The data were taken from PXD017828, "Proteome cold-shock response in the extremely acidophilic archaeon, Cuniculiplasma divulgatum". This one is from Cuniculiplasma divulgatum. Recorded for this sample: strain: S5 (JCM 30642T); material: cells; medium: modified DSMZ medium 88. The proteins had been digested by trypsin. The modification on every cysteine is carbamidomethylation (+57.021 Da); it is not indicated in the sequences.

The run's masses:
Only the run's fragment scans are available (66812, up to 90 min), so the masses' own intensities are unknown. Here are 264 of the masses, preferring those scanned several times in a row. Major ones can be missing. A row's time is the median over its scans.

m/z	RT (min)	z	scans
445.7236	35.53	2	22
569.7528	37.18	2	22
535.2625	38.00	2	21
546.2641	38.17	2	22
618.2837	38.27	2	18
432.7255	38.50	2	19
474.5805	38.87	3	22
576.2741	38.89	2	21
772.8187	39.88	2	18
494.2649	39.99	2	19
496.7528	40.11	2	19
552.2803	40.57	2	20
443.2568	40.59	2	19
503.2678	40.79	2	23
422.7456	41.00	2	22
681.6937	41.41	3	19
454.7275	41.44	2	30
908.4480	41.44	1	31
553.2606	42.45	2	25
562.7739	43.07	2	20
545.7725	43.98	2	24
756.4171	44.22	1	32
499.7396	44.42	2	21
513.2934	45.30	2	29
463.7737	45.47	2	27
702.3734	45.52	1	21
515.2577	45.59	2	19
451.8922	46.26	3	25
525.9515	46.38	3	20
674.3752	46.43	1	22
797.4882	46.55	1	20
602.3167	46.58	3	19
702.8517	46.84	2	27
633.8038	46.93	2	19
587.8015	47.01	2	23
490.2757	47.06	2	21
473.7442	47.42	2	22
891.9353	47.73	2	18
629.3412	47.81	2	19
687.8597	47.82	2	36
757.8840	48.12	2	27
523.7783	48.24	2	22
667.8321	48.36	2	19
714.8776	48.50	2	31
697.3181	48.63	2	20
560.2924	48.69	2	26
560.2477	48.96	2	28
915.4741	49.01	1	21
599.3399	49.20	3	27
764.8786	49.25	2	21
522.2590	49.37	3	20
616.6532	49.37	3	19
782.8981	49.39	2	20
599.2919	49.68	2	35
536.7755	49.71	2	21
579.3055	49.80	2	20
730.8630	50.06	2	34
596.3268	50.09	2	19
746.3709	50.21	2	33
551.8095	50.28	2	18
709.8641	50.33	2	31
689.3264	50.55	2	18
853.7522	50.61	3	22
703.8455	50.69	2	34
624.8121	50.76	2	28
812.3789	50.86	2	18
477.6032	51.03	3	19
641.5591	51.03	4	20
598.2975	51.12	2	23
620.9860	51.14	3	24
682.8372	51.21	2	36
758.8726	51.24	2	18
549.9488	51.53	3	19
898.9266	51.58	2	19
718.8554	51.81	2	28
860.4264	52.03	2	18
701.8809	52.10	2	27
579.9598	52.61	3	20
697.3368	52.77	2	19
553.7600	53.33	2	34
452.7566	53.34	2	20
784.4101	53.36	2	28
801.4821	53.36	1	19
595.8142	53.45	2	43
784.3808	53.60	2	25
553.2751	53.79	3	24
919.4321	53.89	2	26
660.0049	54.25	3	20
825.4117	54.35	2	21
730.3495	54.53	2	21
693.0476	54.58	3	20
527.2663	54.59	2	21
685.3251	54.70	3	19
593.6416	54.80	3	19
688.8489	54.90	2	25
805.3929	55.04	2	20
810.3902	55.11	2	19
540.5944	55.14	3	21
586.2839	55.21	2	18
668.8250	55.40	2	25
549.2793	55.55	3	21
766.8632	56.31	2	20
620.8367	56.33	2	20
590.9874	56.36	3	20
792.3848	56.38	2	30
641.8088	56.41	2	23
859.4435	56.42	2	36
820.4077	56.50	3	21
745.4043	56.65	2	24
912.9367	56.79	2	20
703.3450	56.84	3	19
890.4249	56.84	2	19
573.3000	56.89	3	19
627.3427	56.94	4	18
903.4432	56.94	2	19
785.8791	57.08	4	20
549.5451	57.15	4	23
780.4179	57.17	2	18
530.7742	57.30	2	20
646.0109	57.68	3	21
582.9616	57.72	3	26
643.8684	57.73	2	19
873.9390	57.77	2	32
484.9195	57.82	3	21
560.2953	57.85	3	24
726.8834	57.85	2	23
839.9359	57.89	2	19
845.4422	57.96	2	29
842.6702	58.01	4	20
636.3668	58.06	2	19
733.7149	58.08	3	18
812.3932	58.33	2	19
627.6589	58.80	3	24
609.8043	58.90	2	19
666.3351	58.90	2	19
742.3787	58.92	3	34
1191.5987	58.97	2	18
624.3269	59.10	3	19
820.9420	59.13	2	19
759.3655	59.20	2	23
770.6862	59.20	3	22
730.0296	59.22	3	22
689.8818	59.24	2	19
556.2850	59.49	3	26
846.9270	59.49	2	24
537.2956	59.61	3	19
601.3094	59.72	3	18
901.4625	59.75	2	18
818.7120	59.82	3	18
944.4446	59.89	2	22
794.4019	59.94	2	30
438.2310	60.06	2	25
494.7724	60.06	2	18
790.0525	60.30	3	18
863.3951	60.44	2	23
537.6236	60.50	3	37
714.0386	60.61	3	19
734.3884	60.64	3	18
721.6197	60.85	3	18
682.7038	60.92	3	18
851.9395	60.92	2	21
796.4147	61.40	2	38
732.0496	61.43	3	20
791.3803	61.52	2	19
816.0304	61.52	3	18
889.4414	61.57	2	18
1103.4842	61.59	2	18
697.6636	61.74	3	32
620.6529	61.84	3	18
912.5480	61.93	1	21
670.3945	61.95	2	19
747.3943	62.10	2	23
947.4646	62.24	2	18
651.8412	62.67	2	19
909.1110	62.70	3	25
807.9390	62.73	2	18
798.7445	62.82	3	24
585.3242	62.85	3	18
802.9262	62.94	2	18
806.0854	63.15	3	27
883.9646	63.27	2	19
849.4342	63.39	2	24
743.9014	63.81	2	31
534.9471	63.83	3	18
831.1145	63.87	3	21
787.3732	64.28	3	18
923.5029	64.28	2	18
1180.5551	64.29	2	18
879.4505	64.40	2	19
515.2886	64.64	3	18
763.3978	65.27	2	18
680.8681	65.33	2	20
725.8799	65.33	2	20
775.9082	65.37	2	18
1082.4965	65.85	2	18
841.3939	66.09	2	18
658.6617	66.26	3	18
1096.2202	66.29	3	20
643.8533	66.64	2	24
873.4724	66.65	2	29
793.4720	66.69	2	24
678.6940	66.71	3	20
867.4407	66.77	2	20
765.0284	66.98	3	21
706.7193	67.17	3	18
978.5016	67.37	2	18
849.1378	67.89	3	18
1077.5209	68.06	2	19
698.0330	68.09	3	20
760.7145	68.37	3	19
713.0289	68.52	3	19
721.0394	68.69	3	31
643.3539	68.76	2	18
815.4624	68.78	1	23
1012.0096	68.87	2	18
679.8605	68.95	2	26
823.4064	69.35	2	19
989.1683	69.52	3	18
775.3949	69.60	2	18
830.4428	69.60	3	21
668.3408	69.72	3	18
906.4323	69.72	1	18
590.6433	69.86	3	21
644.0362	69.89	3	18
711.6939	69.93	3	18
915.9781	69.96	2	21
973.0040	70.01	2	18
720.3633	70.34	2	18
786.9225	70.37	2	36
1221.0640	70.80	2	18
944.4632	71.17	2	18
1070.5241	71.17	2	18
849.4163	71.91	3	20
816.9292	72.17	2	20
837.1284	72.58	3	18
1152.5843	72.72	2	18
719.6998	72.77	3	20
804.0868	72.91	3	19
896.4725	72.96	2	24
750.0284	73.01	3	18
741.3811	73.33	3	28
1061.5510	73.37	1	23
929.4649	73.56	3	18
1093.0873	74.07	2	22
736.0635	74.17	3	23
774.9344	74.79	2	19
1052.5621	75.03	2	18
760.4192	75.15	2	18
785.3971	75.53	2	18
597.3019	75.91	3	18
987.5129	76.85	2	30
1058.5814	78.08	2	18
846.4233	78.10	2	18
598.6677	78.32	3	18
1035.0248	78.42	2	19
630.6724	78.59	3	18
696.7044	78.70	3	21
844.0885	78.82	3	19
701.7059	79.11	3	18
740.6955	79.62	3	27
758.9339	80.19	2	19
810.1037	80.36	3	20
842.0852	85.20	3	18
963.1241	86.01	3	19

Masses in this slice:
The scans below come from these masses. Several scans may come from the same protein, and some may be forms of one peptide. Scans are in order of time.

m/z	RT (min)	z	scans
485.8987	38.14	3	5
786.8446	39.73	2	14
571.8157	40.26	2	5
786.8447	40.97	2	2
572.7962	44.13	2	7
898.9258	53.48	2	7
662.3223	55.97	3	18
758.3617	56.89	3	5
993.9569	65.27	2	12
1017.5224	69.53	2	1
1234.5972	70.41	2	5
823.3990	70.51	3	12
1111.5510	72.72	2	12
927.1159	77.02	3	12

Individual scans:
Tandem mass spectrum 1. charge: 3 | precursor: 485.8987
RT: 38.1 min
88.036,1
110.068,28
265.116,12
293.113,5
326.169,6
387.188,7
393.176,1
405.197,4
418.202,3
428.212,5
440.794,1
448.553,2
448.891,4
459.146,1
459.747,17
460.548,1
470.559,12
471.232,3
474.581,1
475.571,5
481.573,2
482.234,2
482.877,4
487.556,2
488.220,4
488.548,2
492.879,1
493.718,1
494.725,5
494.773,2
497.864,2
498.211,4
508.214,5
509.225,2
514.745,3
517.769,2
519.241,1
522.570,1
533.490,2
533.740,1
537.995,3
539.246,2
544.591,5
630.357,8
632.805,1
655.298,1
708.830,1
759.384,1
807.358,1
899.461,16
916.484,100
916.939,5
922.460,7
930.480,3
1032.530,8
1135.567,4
Annotation: -
Ranking: none found

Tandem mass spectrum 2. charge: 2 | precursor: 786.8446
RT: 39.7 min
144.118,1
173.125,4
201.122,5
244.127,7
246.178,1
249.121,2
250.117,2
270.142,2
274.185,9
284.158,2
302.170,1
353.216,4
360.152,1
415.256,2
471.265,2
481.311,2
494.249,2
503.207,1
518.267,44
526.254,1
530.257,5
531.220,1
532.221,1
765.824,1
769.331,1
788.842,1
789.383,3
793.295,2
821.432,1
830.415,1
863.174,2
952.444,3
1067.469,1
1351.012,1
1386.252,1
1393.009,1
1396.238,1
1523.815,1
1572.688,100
Annotation: 789.383 is y7; 952.444 is y8; 360.152 is b3-H2O; 249.121 is a2; 1572.688 is precursor
Ranking:
  EFTENYNTSENPK: 60%
  another sequence or form: 40%
Source protein: type I site-specific deoxyribonuclease (CSP5_1439, A0A1N5VN19), if the peptide is right

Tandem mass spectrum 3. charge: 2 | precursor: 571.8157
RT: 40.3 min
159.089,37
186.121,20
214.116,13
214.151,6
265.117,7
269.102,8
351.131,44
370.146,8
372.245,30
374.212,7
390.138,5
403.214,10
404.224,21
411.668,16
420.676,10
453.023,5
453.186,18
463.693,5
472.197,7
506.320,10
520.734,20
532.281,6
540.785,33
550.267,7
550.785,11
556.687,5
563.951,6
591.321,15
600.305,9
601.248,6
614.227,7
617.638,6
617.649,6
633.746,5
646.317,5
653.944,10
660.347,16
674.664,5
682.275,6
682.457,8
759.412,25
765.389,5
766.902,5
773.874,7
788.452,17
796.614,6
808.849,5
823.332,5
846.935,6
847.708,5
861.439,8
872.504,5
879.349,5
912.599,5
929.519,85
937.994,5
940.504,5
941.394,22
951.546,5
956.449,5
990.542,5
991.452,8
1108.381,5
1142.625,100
Annotation: 532.281 is y5; 660.347 is y6; 759.412 is y7; 872.504 is y8; 929.519 is y9; 214.116 is b2; 186.121 is a2; 1142.625 is precursor
Ranking:
  NVGLVQNSGVR: 99%
Source protein: Amidohydrolase (CPM_1836, A0A1N5WME6)

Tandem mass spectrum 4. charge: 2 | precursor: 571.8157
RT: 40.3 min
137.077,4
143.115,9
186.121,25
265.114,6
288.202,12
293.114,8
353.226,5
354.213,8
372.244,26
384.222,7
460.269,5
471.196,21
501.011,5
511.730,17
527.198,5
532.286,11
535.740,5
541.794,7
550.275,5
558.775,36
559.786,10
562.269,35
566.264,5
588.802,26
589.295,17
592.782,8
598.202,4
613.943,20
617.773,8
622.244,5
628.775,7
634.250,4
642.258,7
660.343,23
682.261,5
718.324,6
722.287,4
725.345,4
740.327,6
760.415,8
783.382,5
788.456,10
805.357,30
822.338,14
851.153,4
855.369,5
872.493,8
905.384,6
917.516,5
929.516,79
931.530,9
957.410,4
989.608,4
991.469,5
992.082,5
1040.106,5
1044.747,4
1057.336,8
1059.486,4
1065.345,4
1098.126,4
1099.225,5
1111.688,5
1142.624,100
The same precursor as scan 3 and at about the same time. Recurring here: scan 3's y5, y6, y8 and y9.
Annotation: 532.286 is y5; 660.343 is y6; 872.493 is y8; 929.516 is y9; 384.222 is b4; 186.121 is a2; 1142.624 is precursor
Ranking:
  NVGLVQNSGVR: 99%
Source protein: Amidohydrolase (CPM_1836, A0A1N5WME6)

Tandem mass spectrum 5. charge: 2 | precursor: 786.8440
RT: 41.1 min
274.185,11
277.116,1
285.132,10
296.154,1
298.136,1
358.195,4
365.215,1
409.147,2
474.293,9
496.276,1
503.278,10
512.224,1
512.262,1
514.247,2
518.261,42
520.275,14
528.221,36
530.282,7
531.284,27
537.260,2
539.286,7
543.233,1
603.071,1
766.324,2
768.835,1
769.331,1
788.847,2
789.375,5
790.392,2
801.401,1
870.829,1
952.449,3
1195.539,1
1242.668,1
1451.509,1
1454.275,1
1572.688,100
Annotation: 789.375 is y7; 952.449 is y8; 1195.539 is y10; 277.116 is b2; 1572.688 is precursor
Ranking:
  EFTENYNTSENPK: 90%
Source protein: type I site-specific deoxyribonuclease (CSP5_1439, A0A1N5VN19)

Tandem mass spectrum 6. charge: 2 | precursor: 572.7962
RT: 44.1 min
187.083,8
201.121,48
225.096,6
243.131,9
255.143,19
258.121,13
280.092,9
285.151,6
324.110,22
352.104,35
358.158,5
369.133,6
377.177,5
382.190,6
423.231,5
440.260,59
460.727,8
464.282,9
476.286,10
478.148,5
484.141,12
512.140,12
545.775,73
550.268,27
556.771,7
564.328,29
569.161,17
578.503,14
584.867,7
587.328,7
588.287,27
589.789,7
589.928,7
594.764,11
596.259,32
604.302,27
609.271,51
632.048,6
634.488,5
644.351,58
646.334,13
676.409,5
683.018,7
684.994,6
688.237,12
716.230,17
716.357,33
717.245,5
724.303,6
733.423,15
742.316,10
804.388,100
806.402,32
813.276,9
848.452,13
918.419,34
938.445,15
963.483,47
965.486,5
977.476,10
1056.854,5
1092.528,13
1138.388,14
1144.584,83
Annotation: 377.177 is y3; 716.357 is y6; 918.419 is y8; 1144.584 is precursor
Ranking:
  ILSDPEISDR: 90%
Source protein: type I site-specific deoxyribonuclease (CSP5_1439, A0A1N5VN19)

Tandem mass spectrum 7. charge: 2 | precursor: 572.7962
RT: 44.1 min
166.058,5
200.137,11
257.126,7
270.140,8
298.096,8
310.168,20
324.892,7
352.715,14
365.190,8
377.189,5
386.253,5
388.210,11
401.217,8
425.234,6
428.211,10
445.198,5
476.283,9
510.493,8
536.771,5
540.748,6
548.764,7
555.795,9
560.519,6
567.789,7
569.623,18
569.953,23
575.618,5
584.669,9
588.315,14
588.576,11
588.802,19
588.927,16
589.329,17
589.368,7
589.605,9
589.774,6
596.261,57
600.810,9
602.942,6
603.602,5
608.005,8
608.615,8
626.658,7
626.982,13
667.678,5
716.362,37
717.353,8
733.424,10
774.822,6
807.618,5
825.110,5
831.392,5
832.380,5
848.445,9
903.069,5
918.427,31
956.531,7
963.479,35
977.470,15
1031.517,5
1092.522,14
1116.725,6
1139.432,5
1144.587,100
Annotation: 716.362 is y6; 831.392 is y7; 918.427 is y8; 1031.517 is y9; 1144.587 is precursor
Ranking:
  ILSDPEISDR: 90%
Source protein: type I site-specific deoxyribonuclease (CSP5_1439, A0A1N5VN19)

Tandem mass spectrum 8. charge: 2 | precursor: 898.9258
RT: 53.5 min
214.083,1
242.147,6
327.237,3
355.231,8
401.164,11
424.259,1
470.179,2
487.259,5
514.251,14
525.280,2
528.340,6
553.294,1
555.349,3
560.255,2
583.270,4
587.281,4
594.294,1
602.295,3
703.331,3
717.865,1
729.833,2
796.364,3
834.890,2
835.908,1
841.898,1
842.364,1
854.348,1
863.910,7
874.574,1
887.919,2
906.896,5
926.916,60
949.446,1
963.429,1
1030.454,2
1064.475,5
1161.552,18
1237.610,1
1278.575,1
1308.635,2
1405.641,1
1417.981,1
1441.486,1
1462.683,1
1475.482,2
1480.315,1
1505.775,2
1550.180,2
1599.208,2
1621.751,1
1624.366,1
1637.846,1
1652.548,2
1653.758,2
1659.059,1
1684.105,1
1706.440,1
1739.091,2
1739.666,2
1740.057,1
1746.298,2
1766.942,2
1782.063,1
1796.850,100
Annotation: 1237.610 is y11; 1308.635 is y12; 841.898 is y15++; 560.255 is b5; 963.429 is y8-NH3; 1405.641 is y13-NH3; 703.331 is y13-NH3++; 1796.850 is precursor
Ranking:
  NPYNAGSIDEAYNQIK: 55%
  another sequence or form: 45%
Source protein: type I site-specific deoxyribonuclease (CSP5_1439, A0A1N5VN19), if the peptide is right

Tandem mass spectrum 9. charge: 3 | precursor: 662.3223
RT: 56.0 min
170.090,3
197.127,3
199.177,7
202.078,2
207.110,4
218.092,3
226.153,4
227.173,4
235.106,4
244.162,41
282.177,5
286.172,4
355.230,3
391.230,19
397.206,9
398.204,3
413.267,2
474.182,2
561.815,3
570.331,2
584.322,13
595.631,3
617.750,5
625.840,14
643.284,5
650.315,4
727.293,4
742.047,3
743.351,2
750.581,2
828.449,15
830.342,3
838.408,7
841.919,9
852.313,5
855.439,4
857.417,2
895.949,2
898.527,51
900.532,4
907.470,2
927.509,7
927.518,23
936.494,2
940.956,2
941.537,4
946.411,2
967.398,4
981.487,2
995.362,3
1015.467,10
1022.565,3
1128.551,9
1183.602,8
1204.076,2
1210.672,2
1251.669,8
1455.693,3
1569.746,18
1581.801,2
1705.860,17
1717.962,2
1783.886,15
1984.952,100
Annotation: 643.284 is y5; 855.439 is y7; 1015.467 is y8; 1128.551 is y9; 1455.693 is y12; 1569.746 is y13; 841.919 is y14++; 1783.886 is y15; 857.417 is b8; 838.408 is y7-NH3; 398.204 is b4-H2O; 1984.952 is precursor
Ranking:
  NSTLNNNVICLVDESHR: 99%
Source protein: type I site-specific deoxyribonuclease (CSP5_1439, A0A1N5VN19)

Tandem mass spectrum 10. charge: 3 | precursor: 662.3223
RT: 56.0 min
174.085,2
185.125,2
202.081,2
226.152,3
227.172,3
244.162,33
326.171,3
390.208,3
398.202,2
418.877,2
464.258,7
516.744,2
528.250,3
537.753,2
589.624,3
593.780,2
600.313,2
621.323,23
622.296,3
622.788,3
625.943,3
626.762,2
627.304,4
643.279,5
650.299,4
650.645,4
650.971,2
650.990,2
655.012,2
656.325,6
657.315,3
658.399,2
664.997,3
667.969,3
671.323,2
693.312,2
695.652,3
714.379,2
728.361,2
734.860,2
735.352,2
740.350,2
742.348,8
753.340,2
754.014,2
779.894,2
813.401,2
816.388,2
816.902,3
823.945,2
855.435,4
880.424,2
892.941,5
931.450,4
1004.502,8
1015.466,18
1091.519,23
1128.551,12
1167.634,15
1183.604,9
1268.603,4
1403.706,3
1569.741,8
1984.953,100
The same precursor as scan 9 and at about the same time. The peaks in common include that scan's y5, y7, y8, y9 and y13.
Annotation: 528.250 is y4; 643.279 is y5; 742.348 is y6; 855.435 is y7; 1015.466 is y8; 1128.551 is y9; 671.323 is y11++; 728.361 is y12++; 1569.741 is y13; 202.081 is b2; 398.202 is b4-H2O; 174.085 is a2; 656.325 is precursor-H2O+++; 1984.953 is precursor
Ranking:
  NSTLNNNVICLVDESHR: 99%
Source protein: type I site-specific deoxyribonuclease (CSP5_1439, A0A1N5VN19)

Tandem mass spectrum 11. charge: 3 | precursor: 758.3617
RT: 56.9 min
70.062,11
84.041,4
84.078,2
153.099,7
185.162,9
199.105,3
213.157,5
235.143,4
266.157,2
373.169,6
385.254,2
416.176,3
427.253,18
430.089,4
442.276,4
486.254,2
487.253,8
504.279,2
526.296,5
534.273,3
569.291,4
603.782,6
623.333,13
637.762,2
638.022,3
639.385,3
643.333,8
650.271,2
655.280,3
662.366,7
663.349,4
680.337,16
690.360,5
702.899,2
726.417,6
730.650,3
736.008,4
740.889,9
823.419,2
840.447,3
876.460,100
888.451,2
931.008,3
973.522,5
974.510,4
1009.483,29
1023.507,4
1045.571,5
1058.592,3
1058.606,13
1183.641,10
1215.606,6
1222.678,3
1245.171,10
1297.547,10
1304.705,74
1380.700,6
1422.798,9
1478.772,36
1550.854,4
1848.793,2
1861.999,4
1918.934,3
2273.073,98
Annotation: 442.276 is y4; 888.451 is y8; 823.419 is y15++; 1918.934 is y18; 2273.073 is precursor
Ranking:
  AGEPGSESEANDKLDSMIPLGR: 60%
  another sequence or form: 40%
Source protein: Amidohydrolase (CPM_1836, A0A1N5WME6), if the peptide is right

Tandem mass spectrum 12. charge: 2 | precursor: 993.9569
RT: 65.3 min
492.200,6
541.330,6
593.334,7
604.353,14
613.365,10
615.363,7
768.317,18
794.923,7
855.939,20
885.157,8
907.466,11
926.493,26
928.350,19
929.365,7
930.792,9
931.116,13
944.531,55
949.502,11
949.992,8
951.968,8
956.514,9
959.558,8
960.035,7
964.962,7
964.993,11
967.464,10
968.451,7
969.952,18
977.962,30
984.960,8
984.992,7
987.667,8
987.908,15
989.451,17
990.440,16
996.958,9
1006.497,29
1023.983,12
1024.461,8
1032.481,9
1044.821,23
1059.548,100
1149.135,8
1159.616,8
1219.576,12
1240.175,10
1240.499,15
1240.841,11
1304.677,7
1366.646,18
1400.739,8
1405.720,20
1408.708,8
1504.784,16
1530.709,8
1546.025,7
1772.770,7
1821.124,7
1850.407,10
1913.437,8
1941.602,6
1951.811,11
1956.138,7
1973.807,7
Annotation: 1059.548 is y9; 1219.576 is y10; 1366.646 is y11; 768.317 is b6; 928.350 is b7
Ranking:
  NTFEEFCPPGEIYLDR: 90%
Source protein: type I site-specific deoxyribonuclease (CSP5_1439, A0A1N5VN19)

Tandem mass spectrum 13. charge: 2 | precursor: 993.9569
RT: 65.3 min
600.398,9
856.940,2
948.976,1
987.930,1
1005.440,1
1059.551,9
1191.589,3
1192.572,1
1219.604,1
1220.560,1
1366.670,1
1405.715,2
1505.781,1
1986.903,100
Annotation: 1059.551 is y9; 1366.670 is y11; 1986.903 is precursor
Ranking:
  NTFEEFCPPGEIYLDR: 60%
  another sequence or form: 40%
Source protein: type I site-specific deoxyribonuclease (CSP5_1439, A0A1N5VN19), if the peptide is right

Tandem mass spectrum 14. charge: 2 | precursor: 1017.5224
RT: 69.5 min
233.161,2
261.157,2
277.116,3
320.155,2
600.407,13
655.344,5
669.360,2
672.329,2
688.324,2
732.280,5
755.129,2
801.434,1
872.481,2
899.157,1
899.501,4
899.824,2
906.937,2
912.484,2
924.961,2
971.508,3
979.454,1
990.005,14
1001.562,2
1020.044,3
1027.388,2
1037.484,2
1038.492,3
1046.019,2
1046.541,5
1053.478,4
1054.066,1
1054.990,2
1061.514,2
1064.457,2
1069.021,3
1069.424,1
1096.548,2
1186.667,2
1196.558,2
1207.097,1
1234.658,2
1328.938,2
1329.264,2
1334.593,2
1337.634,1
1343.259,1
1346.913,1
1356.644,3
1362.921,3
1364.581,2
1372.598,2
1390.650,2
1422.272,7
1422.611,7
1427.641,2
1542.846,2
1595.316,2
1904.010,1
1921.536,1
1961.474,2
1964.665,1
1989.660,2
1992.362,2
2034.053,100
Annotation: 971.508 is y9; 1542.846 is y14; 688.324 is b6; 2034.053 is precursor
Ranking:
  ETFNPVIYVPDGEIDVVK: 60%
  another sequence or form: 40%
Source protein: Metal-dependent hydrolase of the beta-lactamase superfamily II (CPM_0285, A0A1N5SQ30), if the peptide is right

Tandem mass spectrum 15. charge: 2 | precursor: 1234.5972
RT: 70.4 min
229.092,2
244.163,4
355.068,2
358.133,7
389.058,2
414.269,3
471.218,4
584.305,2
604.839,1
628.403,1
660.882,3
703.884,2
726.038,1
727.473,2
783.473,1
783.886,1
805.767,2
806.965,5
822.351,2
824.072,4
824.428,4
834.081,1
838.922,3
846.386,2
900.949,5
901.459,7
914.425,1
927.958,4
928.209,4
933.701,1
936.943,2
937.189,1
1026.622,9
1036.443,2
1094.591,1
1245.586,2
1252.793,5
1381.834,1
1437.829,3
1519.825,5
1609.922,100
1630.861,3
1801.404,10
Annotation: 414.269 is y4; 783.473 is y8; 1519.825 is y14
Ranking:
  DAQDDGFTVPIAYEYNAAIPAVK: 60%
  another sequence or form: 40%
Source protein: type I site-specific deoxyribonuclease (CSP5_1439, A0A1N5VN19), if the peptide is right

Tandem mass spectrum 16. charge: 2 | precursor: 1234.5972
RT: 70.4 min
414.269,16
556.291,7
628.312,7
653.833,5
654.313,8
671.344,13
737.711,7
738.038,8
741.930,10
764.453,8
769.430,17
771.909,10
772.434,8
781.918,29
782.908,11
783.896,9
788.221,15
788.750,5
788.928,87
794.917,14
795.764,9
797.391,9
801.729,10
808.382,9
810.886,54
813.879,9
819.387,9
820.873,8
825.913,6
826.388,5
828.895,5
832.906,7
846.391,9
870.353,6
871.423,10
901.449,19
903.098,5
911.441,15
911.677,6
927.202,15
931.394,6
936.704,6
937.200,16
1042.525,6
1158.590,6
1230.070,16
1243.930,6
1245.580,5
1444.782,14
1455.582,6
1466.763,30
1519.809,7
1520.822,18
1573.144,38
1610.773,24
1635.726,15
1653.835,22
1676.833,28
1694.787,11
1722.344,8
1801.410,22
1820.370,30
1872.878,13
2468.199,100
Annotation: 414.269 is y4; 1519.809 is y14; 931.394 is b9-H2O; 2468.199 is precursor
Ranking:
  DAQDDGFTVPIAYEYNAAIPAVK: 60%
  another sequence or form: 40%
Source protein: type I site-specific deoxyribonuclease (CSP5_1439, A0A1N5VN19), if the peptide is right

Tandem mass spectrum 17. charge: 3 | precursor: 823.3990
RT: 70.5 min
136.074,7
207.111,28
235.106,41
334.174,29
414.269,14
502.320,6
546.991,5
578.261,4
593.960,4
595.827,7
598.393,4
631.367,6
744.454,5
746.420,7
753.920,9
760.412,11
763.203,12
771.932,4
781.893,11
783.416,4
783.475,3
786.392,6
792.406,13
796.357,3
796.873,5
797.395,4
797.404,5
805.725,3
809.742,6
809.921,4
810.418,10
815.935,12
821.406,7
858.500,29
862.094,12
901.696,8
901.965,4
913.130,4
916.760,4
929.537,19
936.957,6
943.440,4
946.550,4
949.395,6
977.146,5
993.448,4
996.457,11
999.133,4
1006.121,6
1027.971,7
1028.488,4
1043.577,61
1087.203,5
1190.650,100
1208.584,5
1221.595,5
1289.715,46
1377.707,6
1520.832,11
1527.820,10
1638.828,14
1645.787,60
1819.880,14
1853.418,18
Annotation: 414.269 is y4; 598.393 is y6; 783.475 is y8; 946.550 is y9; 760.412 is y14++; 949.395 is b9; 136.074 is immonium Y
Ranking:
  DAQDDGFTVPIAYEYNAAIPAVK: 60%
  another sequence or form: 40%
Source protein: type I site-specific deoxyribonuclease (CSP5_1439, A0A1N5VN19), if the peptide is right

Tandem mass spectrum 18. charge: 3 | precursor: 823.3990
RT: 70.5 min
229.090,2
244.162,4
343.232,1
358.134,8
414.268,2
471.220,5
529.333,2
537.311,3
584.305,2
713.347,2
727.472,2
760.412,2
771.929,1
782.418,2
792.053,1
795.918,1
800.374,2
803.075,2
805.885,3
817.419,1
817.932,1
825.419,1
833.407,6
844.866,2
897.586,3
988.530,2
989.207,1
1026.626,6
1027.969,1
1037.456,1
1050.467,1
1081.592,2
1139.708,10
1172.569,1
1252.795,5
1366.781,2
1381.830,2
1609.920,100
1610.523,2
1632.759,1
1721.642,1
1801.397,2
Annotation: 414.268 is y4; 760.412 is y14++
Ranking:
  DAQDDGFTVPIAYEYNAAIPAVK: 60%
  another sequence or form: 40%
Source protein: type I site-specific deoxyribonuclease (CSP5_1439, A0A1N5VN19), if the peptide is right

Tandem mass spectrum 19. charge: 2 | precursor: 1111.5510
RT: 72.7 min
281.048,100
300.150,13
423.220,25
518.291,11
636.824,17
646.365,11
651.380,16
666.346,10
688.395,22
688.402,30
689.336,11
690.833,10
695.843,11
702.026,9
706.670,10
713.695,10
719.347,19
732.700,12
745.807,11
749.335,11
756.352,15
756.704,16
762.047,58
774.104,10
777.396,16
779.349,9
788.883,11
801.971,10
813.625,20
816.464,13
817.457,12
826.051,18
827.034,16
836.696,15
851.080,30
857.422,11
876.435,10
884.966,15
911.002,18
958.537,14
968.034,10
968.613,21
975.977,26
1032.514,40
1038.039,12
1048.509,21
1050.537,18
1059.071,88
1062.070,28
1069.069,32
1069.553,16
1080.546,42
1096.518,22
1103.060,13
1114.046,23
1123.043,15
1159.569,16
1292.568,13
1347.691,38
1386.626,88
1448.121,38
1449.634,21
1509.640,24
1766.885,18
Annotation: 518.291 is y4; 688.402 is y6; 816.464 is y7; 1347.691 is y12-H2O
Ranking:
  DLDNQALSSFSDIQGLELTR: 60%
  another sequence or form: 40%
Source protein: type I site-specific deoxyribonuclease (CSP5_1439, A0A1N5VN19), if the peptide is right

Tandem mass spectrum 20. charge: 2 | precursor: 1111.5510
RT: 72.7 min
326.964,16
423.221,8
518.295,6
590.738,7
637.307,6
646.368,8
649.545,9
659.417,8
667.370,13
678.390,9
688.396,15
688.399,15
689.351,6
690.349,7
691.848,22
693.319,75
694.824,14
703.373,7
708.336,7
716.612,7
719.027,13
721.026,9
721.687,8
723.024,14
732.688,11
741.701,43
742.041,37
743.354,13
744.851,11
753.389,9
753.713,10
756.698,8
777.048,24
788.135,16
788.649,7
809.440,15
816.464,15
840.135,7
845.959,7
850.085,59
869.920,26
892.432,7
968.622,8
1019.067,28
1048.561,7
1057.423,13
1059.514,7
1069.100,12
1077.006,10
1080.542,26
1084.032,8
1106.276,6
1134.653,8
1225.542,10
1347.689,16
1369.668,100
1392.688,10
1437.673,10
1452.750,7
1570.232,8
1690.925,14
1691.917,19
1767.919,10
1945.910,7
Annotation: 518.295 is y4; 688.399 is y6; 816.464 is y7; 1452.750 is y13; 1347.689 is y12-H2O
Ranking:
  DLDNQALSSFSDIQGLELTR: 60%
  another sequence or form: 40%
Source protein: type I site-specific deoxyribonuclease (CSP5_1439, A0A1N5VN19), if the peptide is right

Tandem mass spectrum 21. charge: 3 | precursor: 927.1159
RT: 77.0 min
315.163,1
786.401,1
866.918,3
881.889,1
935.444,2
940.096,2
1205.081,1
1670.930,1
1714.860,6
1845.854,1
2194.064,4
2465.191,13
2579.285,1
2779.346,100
Annotation: 2194.064 is y19; 2465.191 is y22; 315.163 is b3; 786.401 is y14-H2O++; 2779.346 is precursor
Ranking:
  NSIGDVNDDLFNAFCEDLAVRPGIK: 60%
  another sequence or form: 40%
Source protein: type I site-specific deoxyribonuclease (CSP5_1439, A0A1N5VN19), if the peptide is right

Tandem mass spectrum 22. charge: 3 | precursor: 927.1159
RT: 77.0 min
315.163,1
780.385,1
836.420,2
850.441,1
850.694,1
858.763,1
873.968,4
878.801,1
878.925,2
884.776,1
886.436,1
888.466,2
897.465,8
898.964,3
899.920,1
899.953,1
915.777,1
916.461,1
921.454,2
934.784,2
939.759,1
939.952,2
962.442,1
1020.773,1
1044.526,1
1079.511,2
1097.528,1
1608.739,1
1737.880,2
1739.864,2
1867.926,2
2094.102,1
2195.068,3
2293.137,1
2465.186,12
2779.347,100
Annotation: 1097.528 is y19++; 2293.137 is y20; 2465.186 is y22; 315.163 is b3; 921.454 is precursor-NH3+++; 2779.347 is precursor
Ranking:
  NSIGDVNDDLFNAFCEDLAVRPGIK: 60%
  another sequence or form: 40%
Source protein: type I site-specific deoxyribonuclease (CSP5_1439, A0A1N5VN19), if the peptide is right

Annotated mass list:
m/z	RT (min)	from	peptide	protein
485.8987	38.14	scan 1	not assigned	-
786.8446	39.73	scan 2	EFTENYNTSENPK (uncertain)	type I site-specific deoxyribonuclease (A0A1N5VN19), if the peptide is right
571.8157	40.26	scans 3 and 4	NVGLVQNSGVR	Amidohydrolase (A0A1N5WME6)
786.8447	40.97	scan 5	EFTENYNTSENPK	type I site-specific deoxyribonuclease (A0A1N5VN19)
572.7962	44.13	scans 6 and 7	ILSDPEISDR	type I site-specific deoxyribonuclease (A0A1N5VN19)
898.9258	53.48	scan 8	NPYNAGSIDEAYNQIK (uncertain)	type I site-specific deoxyribonuclease (A0A1N5VN19), if the peptide is right
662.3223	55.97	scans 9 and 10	NSTLNNNVICLVDESHR	type I site-specific deoxyribonuclease (A0A1N5VN19)
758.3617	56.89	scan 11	AGEPGSESEANDKLDSMIPLGR (uncertain)	Amidohydrolase (A0A1N5WME6), if the peptide is right
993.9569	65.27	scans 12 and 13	NTFEEFCPPGEIYLDR	type I site-specific deoxyribonuclease (A0A1N5VN19)
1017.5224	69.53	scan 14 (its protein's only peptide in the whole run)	ETFNPVIYVPDGEIDVVK (uncertain)	Metal-dependent hydrolase of the beta-lactamase superfamily II (A0A1N5SQ30), if the peptide is right (rests on one peptide)
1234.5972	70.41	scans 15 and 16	DAQDDGFTVPIAYEYNAAIPAVK (uncertain)	type I site-specific deoxyribonuclease (A0A1N5VN19), if the peptide is right
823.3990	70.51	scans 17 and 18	DAQDDGFTVPIAYEYNAAIPAVK (uncertain)	type I site-specific deoxyribonuclease (A0A1N5VN19), if the peptide is right
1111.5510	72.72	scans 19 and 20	DLDNQALSSFSDIQGLELTR (uncertain)	type I site-specific deoxyribonuclease (A0A1N5VN19), if the peptide is right
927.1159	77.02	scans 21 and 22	NSIGDVNDDLFNAFCEDLAVRPGIK (uncertain)	type I site-specific deoxyribonuclease (A0A1N5VN19), if the peptide is right

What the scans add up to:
- Scans 5, 6, 7, 9, 10 and 12: 4 peptides of type I site-specific deoxyribonuclease (CSP5_1439, A0A1N5VN19). These scans cover residues 380-396, 433-448, 603-615 and 735-744 of its 994 residues. Scans 2, 8, 13, 15, 16, 17, 18, 19, 20, 21 and 22 may belong here too.